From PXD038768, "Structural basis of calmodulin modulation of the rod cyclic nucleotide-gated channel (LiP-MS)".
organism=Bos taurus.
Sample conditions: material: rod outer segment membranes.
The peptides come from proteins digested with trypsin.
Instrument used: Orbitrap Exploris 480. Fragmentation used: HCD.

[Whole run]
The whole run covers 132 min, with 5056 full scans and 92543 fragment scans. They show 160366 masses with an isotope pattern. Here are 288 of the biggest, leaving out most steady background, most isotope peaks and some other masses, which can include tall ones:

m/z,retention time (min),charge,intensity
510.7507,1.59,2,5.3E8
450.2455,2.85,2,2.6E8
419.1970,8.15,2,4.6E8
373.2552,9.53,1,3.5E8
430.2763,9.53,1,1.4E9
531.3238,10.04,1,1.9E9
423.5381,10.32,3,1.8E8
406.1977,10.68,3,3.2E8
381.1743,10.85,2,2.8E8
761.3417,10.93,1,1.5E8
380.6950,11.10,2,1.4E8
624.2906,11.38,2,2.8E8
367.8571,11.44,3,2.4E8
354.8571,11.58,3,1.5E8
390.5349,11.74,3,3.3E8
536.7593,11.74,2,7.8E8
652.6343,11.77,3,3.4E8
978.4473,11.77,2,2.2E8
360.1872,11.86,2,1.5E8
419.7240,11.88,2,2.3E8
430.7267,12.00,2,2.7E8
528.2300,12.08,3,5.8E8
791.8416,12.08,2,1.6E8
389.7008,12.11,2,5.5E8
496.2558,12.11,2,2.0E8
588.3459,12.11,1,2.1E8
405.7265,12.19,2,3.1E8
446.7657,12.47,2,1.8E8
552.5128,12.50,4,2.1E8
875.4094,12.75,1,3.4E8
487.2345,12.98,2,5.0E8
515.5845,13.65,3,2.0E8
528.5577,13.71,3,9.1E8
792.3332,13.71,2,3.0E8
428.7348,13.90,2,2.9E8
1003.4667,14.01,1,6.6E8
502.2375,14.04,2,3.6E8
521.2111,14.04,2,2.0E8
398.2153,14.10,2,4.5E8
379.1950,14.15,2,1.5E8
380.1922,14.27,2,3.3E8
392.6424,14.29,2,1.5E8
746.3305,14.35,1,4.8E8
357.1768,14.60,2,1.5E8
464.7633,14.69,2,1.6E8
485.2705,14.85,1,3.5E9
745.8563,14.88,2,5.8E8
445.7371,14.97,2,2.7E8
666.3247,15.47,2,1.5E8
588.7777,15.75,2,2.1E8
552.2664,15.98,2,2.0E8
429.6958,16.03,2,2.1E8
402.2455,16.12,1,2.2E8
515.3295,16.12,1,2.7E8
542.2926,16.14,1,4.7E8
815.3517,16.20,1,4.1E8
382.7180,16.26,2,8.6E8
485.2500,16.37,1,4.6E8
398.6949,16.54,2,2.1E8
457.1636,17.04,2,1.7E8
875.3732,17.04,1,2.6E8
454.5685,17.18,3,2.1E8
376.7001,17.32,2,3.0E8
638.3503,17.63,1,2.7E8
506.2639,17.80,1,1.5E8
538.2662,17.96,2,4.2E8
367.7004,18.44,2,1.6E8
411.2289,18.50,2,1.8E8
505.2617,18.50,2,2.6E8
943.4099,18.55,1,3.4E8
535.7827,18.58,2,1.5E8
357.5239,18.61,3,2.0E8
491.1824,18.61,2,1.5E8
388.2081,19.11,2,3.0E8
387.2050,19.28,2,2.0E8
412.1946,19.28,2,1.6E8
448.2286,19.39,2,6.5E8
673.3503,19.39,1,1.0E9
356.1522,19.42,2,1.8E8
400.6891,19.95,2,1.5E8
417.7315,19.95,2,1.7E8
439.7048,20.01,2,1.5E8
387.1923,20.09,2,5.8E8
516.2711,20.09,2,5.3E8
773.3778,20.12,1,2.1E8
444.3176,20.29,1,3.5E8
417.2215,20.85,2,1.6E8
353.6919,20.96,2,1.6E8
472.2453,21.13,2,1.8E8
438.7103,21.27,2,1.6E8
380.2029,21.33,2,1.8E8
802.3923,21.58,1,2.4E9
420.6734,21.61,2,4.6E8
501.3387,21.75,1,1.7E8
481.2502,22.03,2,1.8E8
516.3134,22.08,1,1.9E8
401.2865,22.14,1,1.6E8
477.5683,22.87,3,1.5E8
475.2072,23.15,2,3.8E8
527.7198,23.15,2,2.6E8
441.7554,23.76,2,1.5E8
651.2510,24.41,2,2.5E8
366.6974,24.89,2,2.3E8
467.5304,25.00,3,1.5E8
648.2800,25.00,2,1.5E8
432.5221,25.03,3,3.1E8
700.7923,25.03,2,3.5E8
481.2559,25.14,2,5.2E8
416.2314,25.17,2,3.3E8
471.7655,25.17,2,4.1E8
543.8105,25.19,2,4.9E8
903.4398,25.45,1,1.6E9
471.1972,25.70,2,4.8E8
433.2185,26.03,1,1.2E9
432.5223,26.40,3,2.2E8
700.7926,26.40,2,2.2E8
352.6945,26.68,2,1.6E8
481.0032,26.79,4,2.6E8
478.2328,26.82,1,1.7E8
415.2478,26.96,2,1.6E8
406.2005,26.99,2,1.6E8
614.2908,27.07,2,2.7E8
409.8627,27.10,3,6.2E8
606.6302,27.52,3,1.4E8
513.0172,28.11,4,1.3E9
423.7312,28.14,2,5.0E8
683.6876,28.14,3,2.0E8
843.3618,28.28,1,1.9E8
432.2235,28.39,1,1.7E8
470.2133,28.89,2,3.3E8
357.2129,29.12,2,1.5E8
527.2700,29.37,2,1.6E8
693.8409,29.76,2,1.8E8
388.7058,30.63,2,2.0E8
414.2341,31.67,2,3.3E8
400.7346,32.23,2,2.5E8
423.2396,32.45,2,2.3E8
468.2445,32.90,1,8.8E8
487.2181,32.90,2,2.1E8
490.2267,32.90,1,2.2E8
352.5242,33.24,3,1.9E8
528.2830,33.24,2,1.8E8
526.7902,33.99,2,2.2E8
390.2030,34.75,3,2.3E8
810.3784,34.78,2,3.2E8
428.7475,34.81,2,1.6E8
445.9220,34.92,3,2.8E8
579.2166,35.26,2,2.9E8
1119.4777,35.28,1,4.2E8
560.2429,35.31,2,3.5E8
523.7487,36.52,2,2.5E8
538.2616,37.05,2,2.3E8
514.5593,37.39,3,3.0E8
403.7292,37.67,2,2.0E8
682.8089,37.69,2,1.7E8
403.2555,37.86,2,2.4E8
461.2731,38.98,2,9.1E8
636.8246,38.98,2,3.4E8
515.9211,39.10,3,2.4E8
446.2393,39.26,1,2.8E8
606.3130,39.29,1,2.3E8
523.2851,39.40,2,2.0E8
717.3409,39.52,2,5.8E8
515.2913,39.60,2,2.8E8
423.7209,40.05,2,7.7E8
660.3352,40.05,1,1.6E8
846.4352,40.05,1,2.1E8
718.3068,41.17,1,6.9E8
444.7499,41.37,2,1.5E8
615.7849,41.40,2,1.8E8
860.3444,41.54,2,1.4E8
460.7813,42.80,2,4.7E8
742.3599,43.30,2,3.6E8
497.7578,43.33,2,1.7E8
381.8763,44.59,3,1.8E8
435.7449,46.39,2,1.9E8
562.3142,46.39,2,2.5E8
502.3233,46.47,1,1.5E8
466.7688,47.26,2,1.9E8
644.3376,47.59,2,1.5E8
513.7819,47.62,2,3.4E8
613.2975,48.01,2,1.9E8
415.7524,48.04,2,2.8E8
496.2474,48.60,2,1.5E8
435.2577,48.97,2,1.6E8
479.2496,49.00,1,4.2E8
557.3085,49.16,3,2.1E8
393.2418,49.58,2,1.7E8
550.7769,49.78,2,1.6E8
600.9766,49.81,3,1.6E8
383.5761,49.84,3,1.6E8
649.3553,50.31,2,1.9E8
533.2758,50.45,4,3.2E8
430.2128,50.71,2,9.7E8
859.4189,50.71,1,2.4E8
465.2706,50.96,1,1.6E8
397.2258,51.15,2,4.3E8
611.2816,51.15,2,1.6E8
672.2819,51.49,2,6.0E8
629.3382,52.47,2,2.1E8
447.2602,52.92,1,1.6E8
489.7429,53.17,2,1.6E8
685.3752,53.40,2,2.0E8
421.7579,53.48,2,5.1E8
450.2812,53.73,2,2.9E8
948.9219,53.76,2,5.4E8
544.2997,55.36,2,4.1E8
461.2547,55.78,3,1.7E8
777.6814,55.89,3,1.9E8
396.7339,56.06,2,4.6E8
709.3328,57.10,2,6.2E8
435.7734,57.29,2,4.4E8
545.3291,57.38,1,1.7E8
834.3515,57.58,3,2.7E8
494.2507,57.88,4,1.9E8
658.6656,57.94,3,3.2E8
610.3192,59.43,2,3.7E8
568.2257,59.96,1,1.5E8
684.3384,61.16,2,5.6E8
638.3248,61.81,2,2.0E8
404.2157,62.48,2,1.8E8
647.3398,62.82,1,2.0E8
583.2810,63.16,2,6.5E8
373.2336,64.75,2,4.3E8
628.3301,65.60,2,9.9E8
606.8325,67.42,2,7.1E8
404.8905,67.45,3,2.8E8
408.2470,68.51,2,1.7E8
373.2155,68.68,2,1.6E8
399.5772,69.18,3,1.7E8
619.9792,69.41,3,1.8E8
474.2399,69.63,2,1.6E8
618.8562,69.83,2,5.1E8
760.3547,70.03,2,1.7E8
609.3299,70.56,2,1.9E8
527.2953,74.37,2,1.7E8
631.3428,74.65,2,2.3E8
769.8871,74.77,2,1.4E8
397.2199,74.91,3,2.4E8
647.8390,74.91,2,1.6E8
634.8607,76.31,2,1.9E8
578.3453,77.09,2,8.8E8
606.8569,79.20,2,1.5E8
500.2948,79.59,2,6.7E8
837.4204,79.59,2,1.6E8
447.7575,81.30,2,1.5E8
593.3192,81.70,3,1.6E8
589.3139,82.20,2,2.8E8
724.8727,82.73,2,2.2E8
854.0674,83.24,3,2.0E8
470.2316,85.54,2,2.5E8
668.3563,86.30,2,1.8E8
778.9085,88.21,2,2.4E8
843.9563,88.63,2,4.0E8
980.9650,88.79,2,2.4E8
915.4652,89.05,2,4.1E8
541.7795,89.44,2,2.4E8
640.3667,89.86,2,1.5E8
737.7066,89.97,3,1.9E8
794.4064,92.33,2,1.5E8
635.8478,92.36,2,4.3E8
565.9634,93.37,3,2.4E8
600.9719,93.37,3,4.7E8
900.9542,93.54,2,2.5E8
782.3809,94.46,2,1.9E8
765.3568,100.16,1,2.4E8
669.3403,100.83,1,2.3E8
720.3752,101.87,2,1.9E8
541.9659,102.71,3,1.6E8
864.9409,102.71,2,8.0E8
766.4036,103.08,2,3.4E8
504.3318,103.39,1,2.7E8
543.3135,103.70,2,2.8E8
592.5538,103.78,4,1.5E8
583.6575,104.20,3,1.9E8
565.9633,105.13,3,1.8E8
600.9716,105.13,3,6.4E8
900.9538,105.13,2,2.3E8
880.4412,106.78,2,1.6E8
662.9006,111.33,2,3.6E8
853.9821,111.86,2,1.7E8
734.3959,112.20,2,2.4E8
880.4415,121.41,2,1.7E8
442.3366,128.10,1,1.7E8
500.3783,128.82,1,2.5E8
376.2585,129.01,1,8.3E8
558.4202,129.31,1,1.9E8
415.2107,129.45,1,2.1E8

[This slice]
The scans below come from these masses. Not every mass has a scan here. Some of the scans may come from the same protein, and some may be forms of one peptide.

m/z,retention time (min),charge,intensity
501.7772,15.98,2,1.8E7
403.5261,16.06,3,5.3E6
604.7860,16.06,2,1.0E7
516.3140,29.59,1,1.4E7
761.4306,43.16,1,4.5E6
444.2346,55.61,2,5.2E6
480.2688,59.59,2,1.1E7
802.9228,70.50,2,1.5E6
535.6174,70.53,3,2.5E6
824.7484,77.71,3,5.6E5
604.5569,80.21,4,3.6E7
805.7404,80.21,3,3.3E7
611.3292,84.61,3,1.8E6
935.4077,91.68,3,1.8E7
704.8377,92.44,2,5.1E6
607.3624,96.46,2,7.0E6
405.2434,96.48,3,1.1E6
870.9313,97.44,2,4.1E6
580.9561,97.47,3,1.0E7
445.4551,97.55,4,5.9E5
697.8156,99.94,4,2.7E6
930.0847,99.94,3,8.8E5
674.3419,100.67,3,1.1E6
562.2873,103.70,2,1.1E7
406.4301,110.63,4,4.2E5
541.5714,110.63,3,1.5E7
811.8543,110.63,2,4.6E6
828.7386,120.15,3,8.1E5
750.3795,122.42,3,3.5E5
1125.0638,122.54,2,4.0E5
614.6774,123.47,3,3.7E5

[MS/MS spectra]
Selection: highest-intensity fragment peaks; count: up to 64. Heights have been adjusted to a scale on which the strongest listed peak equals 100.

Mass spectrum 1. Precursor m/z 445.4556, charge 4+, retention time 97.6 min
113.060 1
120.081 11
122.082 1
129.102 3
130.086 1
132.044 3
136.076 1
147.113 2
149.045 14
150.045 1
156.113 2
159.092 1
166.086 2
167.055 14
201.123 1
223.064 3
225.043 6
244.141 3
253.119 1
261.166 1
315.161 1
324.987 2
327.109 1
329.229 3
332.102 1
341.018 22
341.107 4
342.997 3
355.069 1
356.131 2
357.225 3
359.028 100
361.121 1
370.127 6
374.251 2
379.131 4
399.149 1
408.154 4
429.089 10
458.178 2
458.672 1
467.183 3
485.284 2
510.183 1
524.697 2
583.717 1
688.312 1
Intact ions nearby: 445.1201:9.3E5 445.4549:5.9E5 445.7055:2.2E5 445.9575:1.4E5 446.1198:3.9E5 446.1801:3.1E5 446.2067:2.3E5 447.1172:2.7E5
What each peak is:
147.113 → y1 +K
524.697 → y8^2+
244.141 → b2 +RS
357.225 → b3 +I
485.284 → b4 +Q
129.102 → y1-H2O
130.086 → y1-NH3
329.229 → a3
120.081 → imm F
159.092 → imm W
Best hit: RSIQFVDWC[Carbamidomethyl]PTGFK plus a calcium ion in place of two protons (+37.947 Da), site not determined
Probability: 40%
Source protein: Tubulin alpha-1B chain (P81947) (or a close relative), if the peptide is right

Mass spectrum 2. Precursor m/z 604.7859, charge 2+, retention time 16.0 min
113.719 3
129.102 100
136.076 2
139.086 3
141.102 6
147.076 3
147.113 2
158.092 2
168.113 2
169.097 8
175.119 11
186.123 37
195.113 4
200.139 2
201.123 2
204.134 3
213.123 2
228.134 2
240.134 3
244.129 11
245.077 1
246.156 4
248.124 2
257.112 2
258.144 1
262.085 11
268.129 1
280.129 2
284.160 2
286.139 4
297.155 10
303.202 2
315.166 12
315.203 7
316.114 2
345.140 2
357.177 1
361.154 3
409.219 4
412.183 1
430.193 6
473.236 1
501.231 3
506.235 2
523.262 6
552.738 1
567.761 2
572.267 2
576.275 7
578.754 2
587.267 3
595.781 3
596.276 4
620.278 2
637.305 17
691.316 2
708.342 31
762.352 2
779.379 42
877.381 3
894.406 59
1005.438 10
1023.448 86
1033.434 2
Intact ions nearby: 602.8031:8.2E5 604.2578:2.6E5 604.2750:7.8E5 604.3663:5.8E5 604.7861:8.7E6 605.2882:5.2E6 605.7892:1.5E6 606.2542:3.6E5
What each peak is:
175.119 → y1 +R
246.156 → y2 +A
409.219 → y3 +Y
523.262 → y4 +N
637.305 → y5 +N
708.342 → y6 +A
779.379 → y7 +A
894.406 → y8 +D
1023.448 → y9 +E
576.275 → y10^2+ +K
186.123 → b2 +GK
315.166 → b3 +E
430.193 → b4 +D
501.231 → b5 +A
572.267 → b6 +A
158.092 → y1-NH3
506.235 → y4-NH3
620.278 → y5-NH3
691.316 → y6-NH3
762.352 → y7-NH3
877.381 → y8-NH3
1005.438 → y9-H2O
567.761 → y10-NH3^2+
168.113 → b2-H2O
169.097 → b2-NH3
297.155 → b3-H2O
412.183 → b4-H2O
473.236 → a5
595.781 → precursor-H2O^2+
596.276 → precursor-NH3^2+
240.134 → internal KE-H2O
245.077 → internal ED
258.144 → internal KE
316.114 → internal EDA
136.076 → imm Y
Best hit: GKEDAANNYAR
Probability: 99%
Source protein: Tubulin alpha-1B chain (P81947) (or a close relative)

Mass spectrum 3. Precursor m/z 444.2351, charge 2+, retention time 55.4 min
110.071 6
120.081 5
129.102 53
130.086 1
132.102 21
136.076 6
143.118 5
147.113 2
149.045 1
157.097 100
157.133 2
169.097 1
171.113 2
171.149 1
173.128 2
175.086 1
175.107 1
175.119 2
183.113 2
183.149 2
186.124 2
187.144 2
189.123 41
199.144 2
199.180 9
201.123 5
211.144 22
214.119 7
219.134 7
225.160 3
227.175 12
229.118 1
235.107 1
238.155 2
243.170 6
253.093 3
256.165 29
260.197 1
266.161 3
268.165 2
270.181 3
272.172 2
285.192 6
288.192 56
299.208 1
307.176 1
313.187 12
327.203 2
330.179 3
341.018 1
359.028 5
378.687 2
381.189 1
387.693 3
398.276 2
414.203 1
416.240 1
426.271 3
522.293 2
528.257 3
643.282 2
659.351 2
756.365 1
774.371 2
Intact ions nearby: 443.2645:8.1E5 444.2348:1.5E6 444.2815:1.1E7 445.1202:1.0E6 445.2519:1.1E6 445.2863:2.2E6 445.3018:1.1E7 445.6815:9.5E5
What each peak is:
132.102 → y1 +L
522.293 → y4 +KFD
659.351 → y5 +H
330.179 → y5^2+
774.371 → y6 +D
387.693 → y6^2+
229.118 → b2 +LD
756.365 → b6
378.687 → b6^2+
201.123 → a2
110.071 → imm H
120.081 → imm F
Best hit: LDHKFDL
Probability: 30%
Source protein: Tubulin alpha-1B chain (P81947) (or a close relative), if the peptide is right

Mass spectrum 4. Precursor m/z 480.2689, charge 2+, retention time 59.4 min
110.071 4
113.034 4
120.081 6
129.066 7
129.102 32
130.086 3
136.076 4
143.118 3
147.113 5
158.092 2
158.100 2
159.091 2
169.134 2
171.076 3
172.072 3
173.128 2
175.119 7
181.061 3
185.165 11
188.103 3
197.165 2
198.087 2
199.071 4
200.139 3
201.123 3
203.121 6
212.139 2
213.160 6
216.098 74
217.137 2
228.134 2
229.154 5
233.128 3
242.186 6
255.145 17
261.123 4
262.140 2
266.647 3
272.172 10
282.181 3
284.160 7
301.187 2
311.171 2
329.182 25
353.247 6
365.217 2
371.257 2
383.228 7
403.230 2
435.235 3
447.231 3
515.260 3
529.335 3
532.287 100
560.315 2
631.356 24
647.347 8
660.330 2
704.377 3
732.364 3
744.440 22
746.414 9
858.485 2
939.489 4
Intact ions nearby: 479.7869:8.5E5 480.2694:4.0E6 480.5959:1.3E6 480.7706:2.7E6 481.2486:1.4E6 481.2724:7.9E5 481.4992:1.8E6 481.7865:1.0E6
What each peak is:
175.119 → y1 +R
272.172 → y2 +P
435.235 → y3 +Y
532.287 → y4 +P
266.647 → y4^2+
631.356 → y5 +V
744.440 → y6 +L
858.485 → y7 +N
216.098 → b2 +TN
329.182 → b3 +L
158.092 → y1-NH3
255.145 → y2-NH3
515.260 → y4-NH3
198.087 → b2-H2O
199.071 → b2-NH3
311.171 → b3-H2O
188.103 → a2
301.187 → a3
185.165 → internal LV-CO
200.139 → internal NL-CO
213.160 → internal LV
228.134 → internal NL
233.128 → internal PY-CO
261.123 → internal PY
136.076 → imm Y
Best hit: TNLVPYPR
Probability: 99%
Source protein: Tubulin alpha-1B chain (P81947) (or a close relative)

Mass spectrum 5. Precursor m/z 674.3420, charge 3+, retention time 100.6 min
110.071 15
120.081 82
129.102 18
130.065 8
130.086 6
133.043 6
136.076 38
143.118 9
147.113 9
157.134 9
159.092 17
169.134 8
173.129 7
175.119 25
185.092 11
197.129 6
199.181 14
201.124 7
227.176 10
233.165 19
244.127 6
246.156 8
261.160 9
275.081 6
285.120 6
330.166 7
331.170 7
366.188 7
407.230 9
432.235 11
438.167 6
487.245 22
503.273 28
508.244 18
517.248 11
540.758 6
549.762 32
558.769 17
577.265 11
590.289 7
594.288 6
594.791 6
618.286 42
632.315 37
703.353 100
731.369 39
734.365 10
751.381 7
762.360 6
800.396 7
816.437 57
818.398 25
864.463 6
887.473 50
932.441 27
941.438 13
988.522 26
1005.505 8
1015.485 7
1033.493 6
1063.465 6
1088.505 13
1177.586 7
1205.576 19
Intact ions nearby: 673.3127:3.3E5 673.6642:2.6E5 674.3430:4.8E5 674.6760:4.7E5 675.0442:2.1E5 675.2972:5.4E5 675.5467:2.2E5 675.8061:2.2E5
What each peak is:
175.119 → y1 +R
246.156 → y2 +A
432.235 → y3 +W
503.273 → y4 +A
632.315 → y5 +E
703.353 → y6 +A
816.437 → y7 +I
887.473 → y8 +A
988.522 → y9 +T
487.245 → b4
244.127 → b4^2+
618.286 → b5 +M
731.369 → b6 +L
366.188 → b6^2+
818.398 → b7 +S
932.441 → b8 +N
1033.493 → b9 +T
517.248 → b9^2+
1205.576 → b11 +TA
800.396 → b7-H2O
1015.485 → b9-H2O
508.244 → b9-H2O^2+
558.769 → b10-H2O^2+
594.288 → b11-H2O^2+
590.289 → a5
1177.586 → a11
173.129 → internal LS-CO
201.124 → internal LS
133.043 → imm C(cam)
159.092 → imm W
594.791 → b11-H2O^2+ 13C
Best hit: RAVC[Carbamidomethyl]MLSNTTAIAEAWAR
Probability: 99%
Source protein: Tubulin alpha-1B chain (P81947) (or a close relative)

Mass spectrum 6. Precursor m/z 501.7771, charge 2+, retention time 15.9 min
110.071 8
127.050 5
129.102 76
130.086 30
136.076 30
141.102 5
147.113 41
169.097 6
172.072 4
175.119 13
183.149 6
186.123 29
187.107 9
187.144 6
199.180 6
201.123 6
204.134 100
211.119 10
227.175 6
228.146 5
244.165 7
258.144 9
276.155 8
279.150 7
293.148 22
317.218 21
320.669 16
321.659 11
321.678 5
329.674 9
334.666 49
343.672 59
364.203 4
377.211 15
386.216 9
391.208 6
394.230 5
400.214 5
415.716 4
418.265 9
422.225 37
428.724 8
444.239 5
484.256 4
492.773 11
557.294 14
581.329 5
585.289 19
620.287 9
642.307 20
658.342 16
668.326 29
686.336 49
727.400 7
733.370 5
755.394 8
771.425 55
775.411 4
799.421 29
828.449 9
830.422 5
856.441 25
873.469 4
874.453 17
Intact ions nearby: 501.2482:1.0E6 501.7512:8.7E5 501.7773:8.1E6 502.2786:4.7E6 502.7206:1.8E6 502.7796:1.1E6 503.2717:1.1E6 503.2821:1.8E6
What each peak is:
147.113 → y1 +K
204.134 → y2 +G
317.218 → y3 +I
418.265 → y4 +T
581.329 → y5 +Y
775.411 → y7 +GH
228.146 → b2 +AR
422.225 → b4 +GH
585.289 → b5 +Y
293.148 → b5^2+
686.336 → b6 +T
343.672 → b6^2+
799.421 → b7 +I
400.214 → b7^2+
856.441 → b8 +G
428.724 → b8^2+
129.102 → y1-H2O
130.086 → y1-NH3
186.123 → y2-H2O
187.107 → y2-NH3
201.123 → y4-NH3^2+
211.119 → b2-NH3
668.326 → b6-H2O
334.666 → b6-H2O^2+
391.208 → b7-H2O^2+
394.230 → a4
557.294 → a5
658.342 → a6
771.425 → a7
828.449 → a8
492.773 → precursor-H2O^2+
110.071 → imm H
136.076 → imm Y
Best hit: ARGHYTIGK
Probability: 99%
Source protein: Tubulin alpha-1B chain (P81947) (or a close relative)

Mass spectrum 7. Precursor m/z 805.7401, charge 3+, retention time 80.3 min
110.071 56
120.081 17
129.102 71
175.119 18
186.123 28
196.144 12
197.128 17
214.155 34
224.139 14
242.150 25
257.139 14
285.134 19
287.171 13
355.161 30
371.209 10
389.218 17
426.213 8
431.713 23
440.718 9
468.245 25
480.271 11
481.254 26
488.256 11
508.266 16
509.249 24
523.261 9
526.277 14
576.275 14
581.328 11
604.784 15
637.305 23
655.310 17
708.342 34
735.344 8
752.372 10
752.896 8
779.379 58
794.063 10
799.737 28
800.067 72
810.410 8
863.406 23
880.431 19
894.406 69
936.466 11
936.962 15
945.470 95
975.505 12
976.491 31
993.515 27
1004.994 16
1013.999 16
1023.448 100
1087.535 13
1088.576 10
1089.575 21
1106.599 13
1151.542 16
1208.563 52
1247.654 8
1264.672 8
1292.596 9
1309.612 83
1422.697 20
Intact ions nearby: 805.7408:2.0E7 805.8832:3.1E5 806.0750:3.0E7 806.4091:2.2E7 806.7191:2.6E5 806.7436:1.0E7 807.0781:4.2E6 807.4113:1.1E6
Against scan 2, the neutral mass is about 1206.64 Da heavier. Recurring here: that scan's y1, y4, y5, y6, y7, y8, y9 and y10^2+.
What each peak is:
175.119 → y1 +R
523.261 → y4 +NYA
637.305 → y5 +N
708.342 → y6 +A
779.379 → y7 +A
894.406 → y8 +D
1023.448 → y9 +E
1151.542 → y10 +K
576.275 → y10^2+
1208.563 → y11 +G
604.784 → y11^2+
1309.612 → y12 +T
655.310 → y12^2+
1422.697 → y13 +I
945.470 → y17^2+
1013.999 → y18^2+ +H
1087.535 → y19^2+ +F
242.150 → b2 +QL
389.218 → b3 +F
526.277 → b4 +H
752.372 → b6 +PE
880.431 → b7 +Q
440.718 → b7^2+
993.515 → b8 +L
1106.599 → b9 +I
1264.672 → b11 +TG
1292.596 → y12-NH3
936.466 → y17-H2O^2+
936.962 → y17-NH3^2+
1004.994 → y18-H2O^2+
224.139 → b2-H2O
371.209 → b3-H2O
508.266 → b4-H2O
509.249 → b4-NH3
735.344 → b6-NH3
863.406 → b7-NH3
431.713 → b7-H2O^2+
975.505 → b8-H2O
976.491 → b8-NH3
488.256 → b8-H2O^2+
1089.575 → b9-NH3
752.896 → b13-NH3^2+
810.410 → b14-NH3^2+
214.155 → a2
799.737 → precursor-H2O^3+
800.067 → precursor-NH3^3+
186.123 → internal GK
257.139 → internal FH-CO
285.134 → internal FH
287.171 → internal TGK
355.161 → internal PEQ
468.245 → internal PEQL
581.328 → internal PEQLI
110.071 → imm H
120.081 → imm F
Best hit: QLFHPEQLITGKEDAANNYAR
Probability: 99%
Source protein: Tubulin alpha-1B chain (P81947) (or a close relative)

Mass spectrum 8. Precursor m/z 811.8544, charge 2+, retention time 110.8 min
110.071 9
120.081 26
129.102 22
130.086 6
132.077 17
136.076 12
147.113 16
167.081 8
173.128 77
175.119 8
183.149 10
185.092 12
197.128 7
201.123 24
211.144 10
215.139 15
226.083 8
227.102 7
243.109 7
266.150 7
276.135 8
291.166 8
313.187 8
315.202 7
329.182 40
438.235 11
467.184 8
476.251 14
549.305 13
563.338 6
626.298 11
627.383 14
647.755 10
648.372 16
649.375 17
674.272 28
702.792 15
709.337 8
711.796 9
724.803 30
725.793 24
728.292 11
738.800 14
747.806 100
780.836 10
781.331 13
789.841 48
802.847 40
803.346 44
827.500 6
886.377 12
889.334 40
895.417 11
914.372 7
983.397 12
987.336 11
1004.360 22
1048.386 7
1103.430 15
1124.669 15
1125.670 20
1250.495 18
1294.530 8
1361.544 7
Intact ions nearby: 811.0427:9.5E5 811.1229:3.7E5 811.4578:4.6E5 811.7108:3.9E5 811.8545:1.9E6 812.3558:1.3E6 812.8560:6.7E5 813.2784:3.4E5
What each peak is:
147.113 → y1 +K
549.305 → y5
709.337 → y6 +C[Carbamidomethyl]
895.417 → y7 +W
1048.386 → y8 +D[Cation:Ca]
1294.530 → y10 +FV
711.796 → y11^2+ +Q
201.123 → b2 +SI
329.182 → b3 +Q
476.251 → b4 +F
728.292 → b6 +VD[Cation:Ca]
914.372 → b7 +W
129.102 → y1-H2O
130.086 → y1-NH3
702.792 → y11-H2O^2+
173.128 → a2
886.377 → a7
802.847 → precursor-H2O^2+
803.346 → precursor-NH3^2+
120.081 → imm F
Best hit: SIQFVDWC[Carbamidomethyl]PTGFK, carrying a calcium ion in place of two protons (+37.947 Da) at an undetermined site
Probability: 90%
Source protein: Tubulin alpha-1B chain (P81947) (or a close relative)

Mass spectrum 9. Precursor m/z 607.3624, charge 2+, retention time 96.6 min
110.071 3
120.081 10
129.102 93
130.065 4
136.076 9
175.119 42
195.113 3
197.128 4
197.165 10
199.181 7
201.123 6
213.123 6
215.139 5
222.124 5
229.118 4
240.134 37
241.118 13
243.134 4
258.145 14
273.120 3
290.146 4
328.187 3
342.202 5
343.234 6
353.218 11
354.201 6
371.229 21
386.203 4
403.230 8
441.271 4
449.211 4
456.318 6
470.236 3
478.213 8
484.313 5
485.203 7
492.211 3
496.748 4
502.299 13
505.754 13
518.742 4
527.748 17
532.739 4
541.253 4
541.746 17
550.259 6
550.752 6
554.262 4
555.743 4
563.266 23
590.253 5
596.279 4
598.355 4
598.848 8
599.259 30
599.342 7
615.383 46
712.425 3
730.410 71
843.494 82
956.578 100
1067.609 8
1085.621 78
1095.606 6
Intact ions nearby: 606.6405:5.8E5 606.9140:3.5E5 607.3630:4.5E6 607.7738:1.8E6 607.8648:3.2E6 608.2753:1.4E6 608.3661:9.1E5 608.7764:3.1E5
What each peak is:
175.119 → y1 +R
290.146 → y2 +D
403.230 → y3 +L
502.299 → y4 +V
615.383 → y5 +L
730.410 → y6 +D
843.494 → y7 +I
956.578 → y8 +I
1085.621 → y9 +E
258.145 → b2 +KE
371.229 → b3 +I
484.313 → b4 +I
599.342 → b5 +D
712.425 → b6 +L
273.120 → y2-NH3
386.203 → y3-NH3
1067.609 → y9-H2O
240.134 → b2-H2O
241.118 → b2-NH3
353.218 → b3-H2O
354.201 → b3-NH3
343.234 → a3
456.318 → a4
598.355 → precursor-H2O^2+
598.848 → precursor-NH3^2+
201.123 → internal ID-CO
215.139 → internal EI-CO
229.118 → internal ID
243.134 → internal EI
328.187 → internal DLV
342.202 → internal IID
441.271 → internal IDLV
Best hit: KEIIDLVLDR
Probability: 50%
Lower-ranked matches: KELIDLVLDR (prob. 50%)
Source protein: Tubulin alpha-1B chain (P81947) (or a close relative)

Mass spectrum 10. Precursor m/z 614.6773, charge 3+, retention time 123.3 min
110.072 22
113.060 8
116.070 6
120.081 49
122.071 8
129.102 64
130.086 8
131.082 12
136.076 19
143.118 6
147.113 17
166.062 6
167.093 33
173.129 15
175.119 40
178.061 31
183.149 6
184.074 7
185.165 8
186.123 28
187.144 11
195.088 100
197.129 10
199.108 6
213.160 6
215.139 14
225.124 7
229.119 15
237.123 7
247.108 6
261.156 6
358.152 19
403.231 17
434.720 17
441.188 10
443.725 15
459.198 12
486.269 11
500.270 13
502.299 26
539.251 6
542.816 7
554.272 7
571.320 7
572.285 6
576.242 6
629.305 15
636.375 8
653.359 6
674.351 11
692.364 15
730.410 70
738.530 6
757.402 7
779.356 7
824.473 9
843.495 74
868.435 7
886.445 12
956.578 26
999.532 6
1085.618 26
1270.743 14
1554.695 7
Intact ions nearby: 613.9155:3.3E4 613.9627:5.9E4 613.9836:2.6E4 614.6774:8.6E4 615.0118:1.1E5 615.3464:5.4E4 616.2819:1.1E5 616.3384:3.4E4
What each peak is:
175.119 → y1 +R
403.231 → y3 +LD
502.299 → y4 +V
730.410 → y6 +DL
843.495 → y7 +I
956.578 → y8 +I
1085.618 → y9 +E
1270.743 → y11 +GK
824.473 → y14^2+ +YTI
195.088 → b2 +GH
358.152 → b3 +Y
459.198 → b4 +T
572.285 → b5 +I
629.305 → b6 +G
757.402 → b7 +K
886.445 → b8 +E
443.725 → b8^2+
999.532 → b9 +I
500.270 → b9^2+
441.188 → b4-H2O
554.272 → b5-H2O
868.435 → b8-H2O
434.720 → b8-H2O^2+
167.093 → a2
185.165 → internal LV-CO
186.123 → internal GK
187.144 → internal TI-CO
197.129 → internal TI-H2O
213.160 → internal LV
215.139 → internal TI
229.119 → internal ID
110.072 → imm H
136.076 → imm Y
Best hit: GHYTIGKEIIDLVLDR
Probability: 50%
Lower-ranked matches: GHYTIGKELIDLVLDR (prob. 50%)
Source protein: Tubulin alpha-1B chain (P81947) (or a close relative)

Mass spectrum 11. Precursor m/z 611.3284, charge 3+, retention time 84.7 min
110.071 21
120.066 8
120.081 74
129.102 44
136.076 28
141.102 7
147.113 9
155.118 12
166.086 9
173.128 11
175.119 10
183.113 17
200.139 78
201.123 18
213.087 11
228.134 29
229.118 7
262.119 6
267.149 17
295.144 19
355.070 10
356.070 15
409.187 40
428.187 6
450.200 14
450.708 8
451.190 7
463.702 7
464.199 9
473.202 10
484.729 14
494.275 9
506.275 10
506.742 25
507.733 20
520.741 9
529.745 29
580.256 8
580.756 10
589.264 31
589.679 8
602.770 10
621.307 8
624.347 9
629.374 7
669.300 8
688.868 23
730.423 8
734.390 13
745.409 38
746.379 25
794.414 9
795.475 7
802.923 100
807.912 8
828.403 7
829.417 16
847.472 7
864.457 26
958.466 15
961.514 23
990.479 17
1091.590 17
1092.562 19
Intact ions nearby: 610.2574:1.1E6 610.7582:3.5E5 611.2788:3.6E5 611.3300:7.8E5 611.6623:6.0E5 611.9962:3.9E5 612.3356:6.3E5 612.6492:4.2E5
What each peak is:
629.374 → y5
730.423 → y6 +T
1091.590 → y9 +PTY
624.347 → y10^2+ +R
688.868 → y11^2+ +E
745.409 → y12^2+ +I
802.923 → y13^2+ +D
228.134 → b2 +NL
794.414 → y13-NH3^2+
200.139 → a2
136.076 → imm Y
Best hit: NLDIERPTYTNLNRL
Probability: 99%
Source protein: Tubulin alpha-1B chain (P81947) (or a close relative)

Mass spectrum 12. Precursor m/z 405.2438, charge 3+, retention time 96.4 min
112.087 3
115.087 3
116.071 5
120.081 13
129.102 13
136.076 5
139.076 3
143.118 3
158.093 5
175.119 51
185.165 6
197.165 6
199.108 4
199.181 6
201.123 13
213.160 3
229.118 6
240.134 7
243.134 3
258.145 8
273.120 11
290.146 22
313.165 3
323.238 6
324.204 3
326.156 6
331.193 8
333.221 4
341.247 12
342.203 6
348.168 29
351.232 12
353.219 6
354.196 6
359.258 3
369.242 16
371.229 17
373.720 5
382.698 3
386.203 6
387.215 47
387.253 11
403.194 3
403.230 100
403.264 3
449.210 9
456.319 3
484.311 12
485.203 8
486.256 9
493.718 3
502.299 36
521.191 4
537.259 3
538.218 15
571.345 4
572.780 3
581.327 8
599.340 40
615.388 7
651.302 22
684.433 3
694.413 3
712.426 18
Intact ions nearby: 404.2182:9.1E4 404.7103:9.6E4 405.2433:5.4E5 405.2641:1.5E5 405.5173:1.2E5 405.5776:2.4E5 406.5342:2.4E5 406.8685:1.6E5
What each peak is:
175.119 → y1 +R
290.146 → y2 +D
403.230 → y3 +L
502.299 → y4 +V
615.388 → y5 +L
258.145 → b2 +KE
371.229 → b3 +I
484.311 → b4 +I
599.340 → b5 +D
712.426 → b6 +L
158.093 → y1-NH3
273.120 → y2-NH3
386.203 → y3-NH3
240.134 → b2-H2O
353.219 → b3-H2O
581.327 → b5-H2O
694.413 → b6-H2O
456.319 → a4
571.345 → a5
684.433 → a6
185.165 → internal LV-CO
201.123 → internal ID-CO
213.160 → internal LV
229.118 → internal ID
243.134 → internal EI
342.203 → internal IID
112.087 → imm R-NH3
Best hit: KEIIDLVLDR
Probability: 50%
Lower-ranked matches: KELIDLVLDR (prob. 50%)
Source protein: Tubulin alpha-1B chain (P81947) (or a close relative)

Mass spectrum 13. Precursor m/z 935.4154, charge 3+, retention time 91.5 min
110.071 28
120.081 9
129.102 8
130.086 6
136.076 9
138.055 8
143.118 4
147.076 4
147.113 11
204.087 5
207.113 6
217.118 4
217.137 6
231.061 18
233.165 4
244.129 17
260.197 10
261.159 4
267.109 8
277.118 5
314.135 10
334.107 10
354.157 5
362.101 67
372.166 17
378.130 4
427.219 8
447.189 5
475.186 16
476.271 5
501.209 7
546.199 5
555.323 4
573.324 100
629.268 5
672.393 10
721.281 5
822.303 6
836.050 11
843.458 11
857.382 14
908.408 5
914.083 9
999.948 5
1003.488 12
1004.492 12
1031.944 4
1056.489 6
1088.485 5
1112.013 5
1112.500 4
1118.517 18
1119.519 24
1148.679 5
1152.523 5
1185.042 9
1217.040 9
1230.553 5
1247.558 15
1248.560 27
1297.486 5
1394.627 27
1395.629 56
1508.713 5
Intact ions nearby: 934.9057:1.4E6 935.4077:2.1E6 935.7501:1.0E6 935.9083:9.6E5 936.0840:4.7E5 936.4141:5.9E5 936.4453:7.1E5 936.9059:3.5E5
What each peak is:
147.113 → y1 +K
1031.944 → y18^2+
1088.485 → y19^2+ +L
1152.523 → y20^2+ +Q
1217.040 → y21^2+ +E
857.382 → y22^3+ +H
372.166 → b3 +AYH
501.209 → b4 +E
629.268 → b5 +Q
129.102 → y1-H2O
130.086 → y1-NH3
999.948 → y18-CH4SO^2+
1056.489 → y19-CH4SO^2+
1185.042 → y21-CH4SO^2+
354.157 → b3-H2O
207.113 → a2
914.083 → precursor-CH4SO^3+
110.071 → imm H
120.081 → imm F
136.076 → imm Y
Best hit: AYHEQLSVAEITNAC[Carbamidomethyl]FEPANQM[Oxidation]VK plus a calcium ion in place of two protons (+37.947 Da), site not determined
Probability: 30%
Source protein: Tubulin alpha-1B chain (P81947) (or a close relative), if the peptide is right

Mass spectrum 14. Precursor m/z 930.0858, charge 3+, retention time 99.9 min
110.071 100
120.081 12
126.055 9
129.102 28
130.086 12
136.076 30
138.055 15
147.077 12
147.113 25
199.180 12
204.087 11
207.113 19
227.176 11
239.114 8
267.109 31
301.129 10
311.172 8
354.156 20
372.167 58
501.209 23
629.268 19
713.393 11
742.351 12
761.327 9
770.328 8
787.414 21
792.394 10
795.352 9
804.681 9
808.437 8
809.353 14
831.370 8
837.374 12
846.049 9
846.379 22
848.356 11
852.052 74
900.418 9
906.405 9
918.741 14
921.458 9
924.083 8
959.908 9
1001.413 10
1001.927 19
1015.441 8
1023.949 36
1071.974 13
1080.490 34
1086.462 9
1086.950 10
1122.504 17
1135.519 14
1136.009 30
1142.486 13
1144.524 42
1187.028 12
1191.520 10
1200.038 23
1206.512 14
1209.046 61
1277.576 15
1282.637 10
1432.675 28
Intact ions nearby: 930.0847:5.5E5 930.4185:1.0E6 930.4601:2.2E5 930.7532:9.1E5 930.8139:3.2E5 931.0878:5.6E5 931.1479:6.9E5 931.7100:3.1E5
What each peak is:
147.113 → y1 +K
787.414 → y7
1023.949 → y18^2+
1080.490 → y19^2+ +L
1144.524 → y20^2+ +Q
1209.046 → y21^2+ +E
1277.576 → y22^2+ +H
852.052 → y22^3+
906.405 → y23^3+ +Y
372.167 → b3 +AYH
501.209 → b4 +E
629.268 → b5 +Q
742.351 → b6 +L
1001.413 → b17^2+
1142.486 → b20^2+ +PAN
1206.512 → b21^2+ +Q
129.102 → y1-H2O
130.086 → y1-NH3
1015.441 → y18-NH3^2+
1071.974 → y19-NH3^2+
1135.519 → y20-H2O^2+
1136.009 → y20-NH3^2+
1200.038 → y21-H2O^2+
354.156 → b3-H2O
207.113 → a2
924.083 → precursor-H2O^3+
239.114 → internal HE-CO
267.109 → internal HE
301.129 → internal YH
110.071 → imm H
120.081 → imm F
136.076 → imm Y
Best hit: AYHEQLSVAEITNAC[Carbamidomethyl]FEPANQMVK and a calcium ion in place of two protons (+37.947 Da), position not fixed by the fragments
Probability: 40%
Source protein: Tubulin alpha-1B chain (P81947) (or a close relative), if the peptide is right

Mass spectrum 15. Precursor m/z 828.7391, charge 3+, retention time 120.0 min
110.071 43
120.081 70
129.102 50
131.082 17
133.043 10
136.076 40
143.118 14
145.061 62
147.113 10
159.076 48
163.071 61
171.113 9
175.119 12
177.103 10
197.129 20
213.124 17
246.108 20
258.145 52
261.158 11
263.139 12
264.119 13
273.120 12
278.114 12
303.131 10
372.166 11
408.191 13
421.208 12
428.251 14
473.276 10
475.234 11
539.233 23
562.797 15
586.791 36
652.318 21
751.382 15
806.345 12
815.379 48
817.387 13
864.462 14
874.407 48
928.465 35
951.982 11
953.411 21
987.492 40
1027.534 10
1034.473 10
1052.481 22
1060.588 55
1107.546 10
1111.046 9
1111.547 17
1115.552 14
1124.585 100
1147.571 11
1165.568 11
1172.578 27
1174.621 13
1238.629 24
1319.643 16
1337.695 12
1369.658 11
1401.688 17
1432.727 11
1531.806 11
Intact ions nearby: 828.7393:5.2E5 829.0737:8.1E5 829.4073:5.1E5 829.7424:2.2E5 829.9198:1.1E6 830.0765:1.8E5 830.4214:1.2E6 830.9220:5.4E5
What each peak is:
163.071 → y2 +GS
264.119 → y3 +T
806.345 → y9
953.411 → y10 +F
1052.481 → y11 +V
1165.568 → y12 +L
1369.658 → y14 +GF
428.251 → b4
817.387 → b7 +QC[Carbamidomethyl]T
874.407 → b8 +G
987.492 → b9 +L
1115.552 → b10 +Q
1172.578 → b11 +G
586.791 → b11^2+
1319.643 → b12 +F
1432.727 → b13 +L
1531.806 → b14 +V
951.982 → b17^2+ +FHS
1111.046 → b21^2+
145.061 → y2-H2O
246.108 → y3-H2O
303.131 → y4-H2O
1034.473 → y11-H2O
131.082 → internal TG-CO
143.118 → internal GL-CO
159.076 → internal TG
171.113 → internal GL
261.158 → internal FL
273.120 → internal GGGT
372.166 → internal FHS
110.071 → imm H
120.081 → imm F
133.043 → imm C(cam)
1111.547 → b21^2+ 13C
Best hit: KLADQC[Carbamidomethyl]TGLQGFLVFHSFGGGTGS
Probability: 99%
Source protein: Tubulin alpha-1B chain (P81947) (or a close relative)

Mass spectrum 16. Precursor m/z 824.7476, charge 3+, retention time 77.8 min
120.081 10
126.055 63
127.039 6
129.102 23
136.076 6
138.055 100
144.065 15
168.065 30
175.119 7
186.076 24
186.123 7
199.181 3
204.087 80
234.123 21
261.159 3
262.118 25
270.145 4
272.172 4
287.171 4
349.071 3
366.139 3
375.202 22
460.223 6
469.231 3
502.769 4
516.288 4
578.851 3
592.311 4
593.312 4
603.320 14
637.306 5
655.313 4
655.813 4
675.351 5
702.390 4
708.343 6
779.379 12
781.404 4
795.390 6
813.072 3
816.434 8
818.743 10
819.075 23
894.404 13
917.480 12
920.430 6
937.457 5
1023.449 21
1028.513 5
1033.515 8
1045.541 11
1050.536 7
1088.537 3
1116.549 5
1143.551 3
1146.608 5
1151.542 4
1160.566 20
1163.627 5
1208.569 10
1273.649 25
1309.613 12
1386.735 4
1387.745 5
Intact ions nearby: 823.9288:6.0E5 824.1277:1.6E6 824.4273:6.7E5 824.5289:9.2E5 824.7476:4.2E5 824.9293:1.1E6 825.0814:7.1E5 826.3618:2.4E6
Compared with scan 7, this peptide measures about 57.02 Da heavier. The peaks in common include scan 7's y6, y7, y8, y9, y10, y11, y12 and y12^2+. Moved by the same mass, divided by the ion's charge: that scan's b7 to 937.457, b7^2+ to 469.231, b8 to 1050.536, b9 to 1163.627.
What each peak is:
175.119 → y1 +R
637.306 → y5
708.343 → y6 +A
779.379 → y7 +A
894.404 → y8 +D
1023.449 → y9 +E
1151.542 → y10 +K
1208.569 → y11 +G
1309.613 → y12 +T
655.313 → y12^2+
937.457 → b7
469.231 → b7^2+
1050.536 → b8 +L
1163.627 → b9 +I
920.430 → b7-NH3
460.223 → b7-H2O^2+
1033.515 → b8-NH3
781.404 → b13-NH3^2+
818.743 → precursor-H2O^3+
819.075 → precursor-NH3^3+
287.171 → internal TGK
120.081 → imm F
136.076 → imm Y
655.813 → y12^2+ 13C
Best hit: QLFH[Carbamidomethyl]PEQLITGKEDAANNYAR
Probability: 50%
Lower-ranked matches: [Carbamidomethyl]-QLFHPEQLITGKEDAANNYAR (prob. 10%); QLFHPE[Carbamidomethyl]QLITGKEDAANNYAR (prob. 5%)
Source protein: Tubulin alpha-1B chain (P81947) (or a close relative), if the peptide is right

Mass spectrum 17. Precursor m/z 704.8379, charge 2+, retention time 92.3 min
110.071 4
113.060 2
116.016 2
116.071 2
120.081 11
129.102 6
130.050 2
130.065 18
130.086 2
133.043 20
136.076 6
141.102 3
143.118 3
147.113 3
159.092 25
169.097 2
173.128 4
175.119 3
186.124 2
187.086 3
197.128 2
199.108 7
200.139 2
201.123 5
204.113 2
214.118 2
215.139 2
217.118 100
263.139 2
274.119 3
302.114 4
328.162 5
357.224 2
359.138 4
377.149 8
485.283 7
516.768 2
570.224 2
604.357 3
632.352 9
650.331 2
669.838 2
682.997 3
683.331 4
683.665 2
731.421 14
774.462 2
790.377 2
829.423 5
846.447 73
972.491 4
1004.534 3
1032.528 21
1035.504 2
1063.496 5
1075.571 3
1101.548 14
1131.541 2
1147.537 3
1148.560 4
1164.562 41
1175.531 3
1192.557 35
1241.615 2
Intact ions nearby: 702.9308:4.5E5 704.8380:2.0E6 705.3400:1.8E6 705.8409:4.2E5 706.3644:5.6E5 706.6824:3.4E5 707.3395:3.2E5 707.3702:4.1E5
What each peak is:
217.118 → y2 +PT
377.149 → y3 +C[Carbamidomethyl]
357.224 → b3 +RSI
485.283 → b4 +Q
632.352 → b5 +F
731.421 → b6 +V
846.447 → b7 +D
1032.528 → b8 +W
516.768 → b8^2+
1192.557 → b9 +C[Carbamidomethyl]
199.108 → y2-H2O
359.138 → y3-H2O
829.423 → b7-NH3
1175.531 → b9-NH3
604.357 → a5
1004.534 → a8
1164.562 → a9
173.128 → internal SI-CO
201.123 → internal SI
274.119 → internal DW-CO
302.114 → internal DW
120.081 → imm F
133.043 → imm C(cam)
159.092 → imm W
Best hit: RSIQFVDWC[Carbamidomethyl]PT
Probability: 99%
Source protein: Tubulin alpha-1B chain (P81947) (or a close relative)

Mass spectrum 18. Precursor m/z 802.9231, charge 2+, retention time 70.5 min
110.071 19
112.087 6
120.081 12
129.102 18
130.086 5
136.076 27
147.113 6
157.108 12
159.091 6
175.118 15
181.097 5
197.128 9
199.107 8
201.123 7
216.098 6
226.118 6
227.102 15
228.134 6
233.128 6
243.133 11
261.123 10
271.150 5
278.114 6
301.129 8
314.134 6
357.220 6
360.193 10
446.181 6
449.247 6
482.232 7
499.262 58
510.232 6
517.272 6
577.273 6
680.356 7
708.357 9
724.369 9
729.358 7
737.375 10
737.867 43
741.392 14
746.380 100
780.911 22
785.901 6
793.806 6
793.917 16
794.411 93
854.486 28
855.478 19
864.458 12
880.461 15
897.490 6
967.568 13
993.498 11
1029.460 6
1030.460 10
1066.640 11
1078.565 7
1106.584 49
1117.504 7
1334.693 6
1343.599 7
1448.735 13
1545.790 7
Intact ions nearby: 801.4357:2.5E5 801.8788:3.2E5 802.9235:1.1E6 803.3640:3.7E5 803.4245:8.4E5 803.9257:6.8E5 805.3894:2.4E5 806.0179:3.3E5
What each peak is:
708.357 → y6
864.458 → y7 +R
993.498 → y8 +E
1106.584 → y9 +I
1334.693 → y11 +LD
1448.735 → y12 +N
271.150 → b2 +RN
499.262 → b4 +LD
741.392 → b6 +IE
897.490 → b7 +R
449.247 → b7^2+
680.356 → b11^2+
737.375 → b12^2+ +N
228.134 → y2-H2O
482.232 → b4-NH3
880.461 → b7-NH3
1078.565 → b9-NH3
793.917 → precursor-H2O^2+
794.411 → precursor-NH3^2+
181.097 → internal PT-H2O
199.107 → internal PT
216.098 → internal TN
243.133 → internal IE
112.087 → imm R-NH3
136.076 → imm Y
Best hit: RNLDIERPTYTNL
Probability: 99%
Source protein: Tubulin alpha-1B chain (P81947) (or a close relative)

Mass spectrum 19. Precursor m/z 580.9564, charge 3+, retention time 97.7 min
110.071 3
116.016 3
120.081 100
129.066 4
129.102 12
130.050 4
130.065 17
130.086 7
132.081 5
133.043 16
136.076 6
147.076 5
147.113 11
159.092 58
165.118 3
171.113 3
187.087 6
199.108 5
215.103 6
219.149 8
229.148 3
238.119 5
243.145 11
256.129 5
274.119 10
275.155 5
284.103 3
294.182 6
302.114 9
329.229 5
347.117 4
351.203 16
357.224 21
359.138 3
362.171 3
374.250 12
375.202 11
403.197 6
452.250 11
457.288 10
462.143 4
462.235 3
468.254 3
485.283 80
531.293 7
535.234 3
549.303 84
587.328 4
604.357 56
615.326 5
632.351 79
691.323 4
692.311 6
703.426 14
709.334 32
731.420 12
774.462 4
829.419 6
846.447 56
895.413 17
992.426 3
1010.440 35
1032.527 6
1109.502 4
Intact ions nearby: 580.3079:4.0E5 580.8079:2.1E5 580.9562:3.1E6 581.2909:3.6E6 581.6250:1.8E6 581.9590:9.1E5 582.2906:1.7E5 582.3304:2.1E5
Against scan 17, the neutral mass is about 332.19 Da heavier. The peaks in common include that scan's b3, b4, b5, b6, b7 and b8. Moved by the same mass: scan 17's y2 to 549.303 (y5 here), y3 to 709.334 (y6 here).
What each peak is:
147.113 → y1 +K
294.182 → y2 +F
351.203 → y3 +G
452.250 → y4 +T
549.303 → y5 +P
275.155 → y5^2+
709.334 → y6 +C[Carbamidomethyl]
895.413 → y7 +W
1010.440 → y8 +D
1109.502 → y9 +V
357.224 → b3 +RSI
485.283 → b4 +Q
243.145 → b4^2+
632.351 → b5 +F
731.420 → b6 +V
846.447 → b7 +D
1032.527 → b8 +W
129.102 → y1-H2O
130.086 → y1-NH3
531.293 → y5-H2O
691.323 → y6-H2O
692.311 → y6-NH3
992.426 → y8-H2O
468.254 → b4-NH3
615.326 → b5-NH3
829.419 → b7-NH3
329.229 → a3
457.288 → a4
604.357 → a5
703.426 → a6
171.113 → internal PT-CO
199.108 → internal PT
215.103 → internal VD
238.119 → internal PTG-H2O
256.129 → internal PTG
274.119 → internal DW-CO
302.114 → internal DW
347.117 → internal WC[Carbamidomethyl]
359.138 → internal C[Carbamidomethyl]PT
362.171 → internal FVD
375.202 → internal QFV
403.197 → internal PTGF
462.143 → internal DWC[Carbamidomethyl]
120.081 → imm F
133.043 → imm C(cam)
159.092 → imm W
Best hit: RSIQFVDWC[Carbamidomethyl]PTGFK
Probability: 99%
Source protein: Tubulin alpha-1B chain (P81947) (or a close relative)

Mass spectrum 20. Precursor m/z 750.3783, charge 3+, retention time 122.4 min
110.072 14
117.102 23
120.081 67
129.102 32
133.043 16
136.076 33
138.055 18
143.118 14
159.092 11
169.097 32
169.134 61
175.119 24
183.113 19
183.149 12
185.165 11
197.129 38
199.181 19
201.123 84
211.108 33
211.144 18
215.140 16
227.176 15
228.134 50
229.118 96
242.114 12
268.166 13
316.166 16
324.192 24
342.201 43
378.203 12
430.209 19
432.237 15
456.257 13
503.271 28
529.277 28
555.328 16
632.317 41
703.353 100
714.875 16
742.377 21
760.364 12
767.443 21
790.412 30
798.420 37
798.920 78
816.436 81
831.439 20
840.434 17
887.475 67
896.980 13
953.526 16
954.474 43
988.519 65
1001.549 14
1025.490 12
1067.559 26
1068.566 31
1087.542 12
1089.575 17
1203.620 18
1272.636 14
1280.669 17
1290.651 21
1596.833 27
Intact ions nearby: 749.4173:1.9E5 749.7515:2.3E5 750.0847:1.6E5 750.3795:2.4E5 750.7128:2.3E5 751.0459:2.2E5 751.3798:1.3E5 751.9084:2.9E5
Compared with scan 5, this peptide measures about 228.11 Da heavier. The peaks in common include that scan's y1, y3, y4, y5, y6, y7, y8 and y9.
What each peak is:
175.119 → y1 +R
432.237 → y3 +WA
503.271 → y4 +A
632.317 → y5 +E
703.353 → y6 +A
816.436 → y7 +I
887.475 → y8 +A
988.519 → y9 +T
1089.575 → y10 +T
1203.620 → y11 +N
1290.651 → y12 +S
229.118 → b2 +VE
456.257 → b4 +RA
555.328 → b5 +V
798.420 → y7-H2O
1272.636 → y12-H2O
211.108 → b2-H2O
201.123 → a2
133.043 → imm C(cam)
159.092 → imm W
Best hit: VERAVC[Carbamidomethyl]MLSNTTAIAEAWAR
Probability: 99%
Source protein: Tubulin alpha-1B chain (P81947) (or a close relative)

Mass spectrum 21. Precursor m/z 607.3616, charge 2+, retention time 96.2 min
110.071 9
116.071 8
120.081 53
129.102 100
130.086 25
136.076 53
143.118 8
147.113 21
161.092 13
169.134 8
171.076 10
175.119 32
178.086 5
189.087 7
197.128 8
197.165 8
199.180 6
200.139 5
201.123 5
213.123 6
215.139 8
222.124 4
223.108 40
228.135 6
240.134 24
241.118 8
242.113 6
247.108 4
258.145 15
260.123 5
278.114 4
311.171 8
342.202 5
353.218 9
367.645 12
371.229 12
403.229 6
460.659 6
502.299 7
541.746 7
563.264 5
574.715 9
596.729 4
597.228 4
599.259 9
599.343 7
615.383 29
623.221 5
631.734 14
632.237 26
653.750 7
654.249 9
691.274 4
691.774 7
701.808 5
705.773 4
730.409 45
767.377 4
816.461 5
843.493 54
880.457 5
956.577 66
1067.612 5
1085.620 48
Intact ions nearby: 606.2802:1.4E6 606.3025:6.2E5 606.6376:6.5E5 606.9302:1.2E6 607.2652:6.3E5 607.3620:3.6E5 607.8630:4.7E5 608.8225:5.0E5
What each peak is:
175.119 → y1 +R
403.229 → y3 +LD
502.299 → y4 +V
615.383 → y5 +L
730.409 → y6 +D
843.493 → y7 +I
956.577 → y8 +I
1085.620 → y9 +E
258.145 → b2 +KE
371.229 → b3 +I
599.343 → b5 +ID
1067.612 → y9-H2O
240.134 → b2-H2O
241.118 → b2-NH3
353.218 → b3-H2O
342.202 → internal IID
Best hit: KEIIDLVLDR
Probability: 50%
Lower-ranked matches: KELIDLVLDR (prob. 50%)
Source protein: Tubulin alpha-1B chain (P81947) (or a close relative)

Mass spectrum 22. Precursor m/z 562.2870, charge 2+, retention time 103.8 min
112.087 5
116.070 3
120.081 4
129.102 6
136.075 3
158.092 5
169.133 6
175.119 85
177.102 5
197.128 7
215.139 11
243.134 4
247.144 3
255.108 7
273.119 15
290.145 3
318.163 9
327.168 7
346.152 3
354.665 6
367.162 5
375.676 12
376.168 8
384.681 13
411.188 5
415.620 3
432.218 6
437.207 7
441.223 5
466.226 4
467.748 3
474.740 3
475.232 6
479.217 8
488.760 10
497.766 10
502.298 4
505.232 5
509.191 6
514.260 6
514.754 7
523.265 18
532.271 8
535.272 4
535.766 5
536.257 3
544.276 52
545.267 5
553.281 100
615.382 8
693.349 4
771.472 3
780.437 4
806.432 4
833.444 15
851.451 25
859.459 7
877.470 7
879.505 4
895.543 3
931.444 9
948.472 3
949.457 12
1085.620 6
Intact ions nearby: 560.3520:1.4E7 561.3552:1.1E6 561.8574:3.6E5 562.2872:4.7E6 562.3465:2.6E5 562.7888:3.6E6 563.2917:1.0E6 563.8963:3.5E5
What each peak is:
175.119 → y1 +R
290.145 → y2 +D
502.298 → y4 +VL
615.382 → y5 +L
384.681 → y6^2+ +D[Cation:Ca]
441.223 → y7^2+ +I
497.766 → y8^2+ +I
243.134 → b2 +EI
509.191 → b4 +ID[Cation:Ca]
949.457 → b8
158.092 → y1-NH3
273.119 → y2-NH3
375.676 → y6-H2O^2+
376.168 → y6-NH3^2+
432.218 → y7-H2O^2+
488.760 → y8-H2O^2+
931.444 → b8-H2O
215.139 → a2
553.281 → precursor-H2O^2+
479.217 → internal ID[Cation:Ca]LV
112.087 → imm R-NH3
Best hit: EIIDLVLDR with a calcium ion in place of two protons (+37.947 Da) (unlocalised)
Probability: 45%
Lower-ranked matches: ELIDLVLDR with a calcium ion in place of two protons (+37.947 Da) (unlocalised) (prob. 45%)
Source protein: Tubulin alpha-1B chain (P81947) (or a close relative)

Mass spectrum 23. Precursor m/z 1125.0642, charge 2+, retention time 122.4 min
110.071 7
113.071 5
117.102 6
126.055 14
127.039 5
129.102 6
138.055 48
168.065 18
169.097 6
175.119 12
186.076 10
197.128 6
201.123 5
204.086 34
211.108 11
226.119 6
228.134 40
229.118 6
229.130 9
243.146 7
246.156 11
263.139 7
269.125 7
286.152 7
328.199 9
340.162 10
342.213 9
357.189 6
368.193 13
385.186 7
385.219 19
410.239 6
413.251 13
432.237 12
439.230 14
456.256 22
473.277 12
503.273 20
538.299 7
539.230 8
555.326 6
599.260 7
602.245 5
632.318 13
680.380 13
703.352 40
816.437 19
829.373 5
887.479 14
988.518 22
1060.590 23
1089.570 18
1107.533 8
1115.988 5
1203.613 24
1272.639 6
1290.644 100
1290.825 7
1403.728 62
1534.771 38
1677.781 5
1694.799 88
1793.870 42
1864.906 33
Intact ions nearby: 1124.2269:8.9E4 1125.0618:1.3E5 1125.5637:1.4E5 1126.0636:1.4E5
The same neutral mass as scan 20, at another charge and at about the same time. Recurring here: that scan's y5, y6, y7, y8, y9, y10, y11 and y12.
What each peak is:
175.119 → y1 +R
246.156 → y2 +A
432.237 → y3 +W
503.273 → y4 +A
632.318 → y5 +E
703.352 → y6 +A
816.437 → y7 +I
887.479 → y8 +A
988.518 → y9 +T
1089.570 → y10 +T
1203.613 → y11 +N
1290.644 → y12 +S
1403.728 → y13 +L
1534.771 → y14 +M
1694.799 → y15 +C[Carbamidomethyl]
1793.870 → y16 +V
1864.906 → y17 +A
229.118 → b2 +VE
385.219 → b3 +R
456.256 → b4 +A
555.326 → b5 +V
229.130 → y2-NH3
1272.639 → y12-H2O
1677.781 → y15-NH3
211.108 → b2-H2O
368.193 → b3-NH3
439.230 → b4-NH3
538.299 → b5-NH3
829.373 → b7-NH3
201.123 → a2
286.152 → internal ER
357.189 → internal ERA
Best hit: VERAVC[Carbamidomethyl]MLSNTTAIAEAWAR
Probability: 99%
Source protein: Tubulin alpha-1B chain (P81947) (or a close relative)

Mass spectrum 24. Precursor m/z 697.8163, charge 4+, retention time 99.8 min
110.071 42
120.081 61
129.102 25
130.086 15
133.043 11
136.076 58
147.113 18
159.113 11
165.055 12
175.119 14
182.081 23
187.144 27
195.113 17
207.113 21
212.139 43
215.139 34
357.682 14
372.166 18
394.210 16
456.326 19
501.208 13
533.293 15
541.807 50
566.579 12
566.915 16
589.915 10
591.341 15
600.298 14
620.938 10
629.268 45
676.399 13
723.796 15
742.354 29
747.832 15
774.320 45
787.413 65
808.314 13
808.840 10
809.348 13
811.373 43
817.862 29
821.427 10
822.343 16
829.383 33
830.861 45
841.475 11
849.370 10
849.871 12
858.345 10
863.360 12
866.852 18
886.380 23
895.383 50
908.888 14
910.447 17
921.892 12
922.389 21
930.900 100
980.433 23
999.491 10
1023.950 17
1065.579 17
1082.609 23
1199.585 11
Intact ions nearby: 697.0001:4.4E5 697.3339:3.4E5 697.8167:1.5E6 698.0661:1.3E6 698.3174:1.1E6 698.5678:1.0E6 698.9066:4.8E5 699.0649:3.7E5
What each peak is: no assignments
Best hit: none found

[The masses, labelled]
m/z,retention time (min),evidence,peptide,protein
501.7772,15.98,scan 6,ARGHYTIGK,Tubulin alpha-1B chain (P81947) (or a close relative)
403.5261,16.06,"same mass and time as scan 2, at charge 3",GKEDAANNYAR,Tubulin alpha-1B chain (P81947) (or a close relative)
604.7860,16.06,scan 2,GKEDAANNYAR,Tubulin alpha-1B chain (P81947) (or a close relative)
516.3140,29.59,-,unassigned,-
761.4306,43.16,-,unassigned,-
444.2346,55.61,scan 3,LDHKFDL (only a guess),"Tubulin alpha-1B chain (P81947) (or a close relative), if the peptide is right"
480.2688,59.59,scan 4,TNLVPYPR,Tubulin alpha-1B chain (P81947) (or a close relative)
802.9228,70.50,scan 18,RNLDIERPTYTNL,Tubulin alpha-1B chain (P81947) (or a close relative)
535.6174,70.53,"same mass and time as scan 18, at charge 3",RNLDIERPTYTNL,Tubulin alpha-1B chain (P81947) (or a close relative)
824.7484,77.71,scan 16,QLFH[Carbamidomethyl]PEQLITGKEDAANNYAR (uncertain),"Tubulin alpha-1B chain (P81947) (or a close relative), if the peptide is right"
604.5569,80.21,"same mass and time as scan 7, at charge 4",QLFHPEQLITGKEDAANNYAR,Tubulin alpha-1B chain (P81947) (or a close relative)
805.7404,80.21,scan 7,QLFHPEQLITGKEDAANNYAR,Tubulin alpha-1B chain (P81947) (or a close relative)
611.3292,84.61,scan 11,NLDIERPTYTNLNRL,Tubulin alpha-1B chain (P81947) (or a close relative)
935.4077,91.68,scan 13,AYHEQLSVAEITNAC[Carbamidomethyl]FEPANQM[Oxidation]VK + a calcium ion in place of two protons (+37.947 Da) (site open) (only a guess),"Tubulin alpha-1B chain (P81947) (or a close relative), if the peptide is right"
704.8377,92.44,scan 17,RSIQFVDWC[Carbamidomethyl]PT,Tubulin alpha-1B chain (P81947) (or a close relative)
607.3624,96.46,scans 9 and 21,KEIIDLVLDR (I or L uncertain),Tubulin alpha-1B chain (P81947) (or a close relative)
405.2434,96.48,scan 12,KEIIDLVLDR (I or L uncertain),Tubulin alpha-1B chain (P81947) (or a close relative)
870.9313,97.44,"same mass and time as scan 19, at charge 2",RSIQFVDWC[Carbamidomethyl]PTGFK,Tubulin alpha-1B chain (P81947) (or a close relative)
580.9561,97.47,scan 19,RSIQFVDWC[Carbamidomethyl]PTGFK,Tubulin alpha-1B chain (P81947) (or a close relative)
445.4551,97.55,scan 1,RSIQFVDWC[Carbamidomethyl]PTGFK + a calcium ion in place of two protons (+37.947 Da) (site open) (only a guess),"Tubulin alpha-1B chain (P81947) (or a close relative), if the peptide is right"
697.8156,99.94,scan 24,unassigned,-
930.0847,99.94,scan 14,"AYHEQLSVAEITNAC[Carbamidomethyl]FEPANQMVK, carrying a calcium ion in place of two protons (+37.947 Da) at an undetermined site (only a guess)","Tubulin alpha-1B chain (P81947) (or a close relative), if the peptide is right"
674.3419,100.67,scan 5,RAVC[Carbamidomethyl]MLSNTTAIAEAWAR,Tubulin alpha-1B chain (P81947) (or a close relative)
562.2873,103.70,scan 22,EIIDLVLDR with a calcium ion in place of two protons (+37.947 Da); the site is not settled (I or L uncertain),Tubulin alpha-1B chain (P81947) (or a close relative)
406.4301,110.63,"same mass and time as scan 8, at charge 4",SIQFVDWC[Carbamidomethyl]PTGFK with a calcium ion in place of two protons (+37.947 Da) (unlocalised),Tubulin alpha-1B chain (P81947) (or a close relative)
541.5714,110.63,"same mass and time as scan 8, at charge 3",SIQFVDWC[Carbamidomethyl]PTGFK with a calcium ion in place of two protons (+37.947 Da); the site is not settled,Tubulin alpha-1B chain (P81947) (or a close relative)
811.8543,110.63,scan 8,"SIQFVDWC[Carbamidomethyl]PTGFK, carrying a calcium ion in place of two protons (+37.947 Da) at an undetermined site",Tubulin alpha-1B chain (P81947) (or a close relative)
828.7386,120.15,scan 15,KLADQC[Carbamidomethyl]TGLQGFLVFHSFGGGTGS,Tubulin alpha-1B chain (P81947) (or a close relative)
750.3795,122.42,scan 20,VERAVC[Carbamidomethyl]MLSNTTAIAEAWAR,Tubulin alpha-1B chain (P81947) (or a close relative)
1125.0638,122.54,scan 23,VERAVC[Carbamidomethyl]MLSNTTAIAEAWAR,Tubulin alpha-1B chain (P81947) (or a close relative)
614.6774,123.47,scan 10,GHYTIGKEIIDLVLDR (I or L uncertain),Tubulin alpha-1B chain (P81947) (or a close relative)

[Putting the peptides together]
- Scans 2, 4, 5, 6, 7, 8, 9, 10, 11, 12, 15, 17, 18, 19, 20, 21, 22 and 23: 15 peptides of Tubulin alpha-1B chain (P81947). These scans cover residues 85-121, 124-147, 215-230, 257-264, 339-352 and 371-390 of its 451 residues. Each could also come from a close relative. Scans 1, 3, 13, 14 and 16 may belong here too.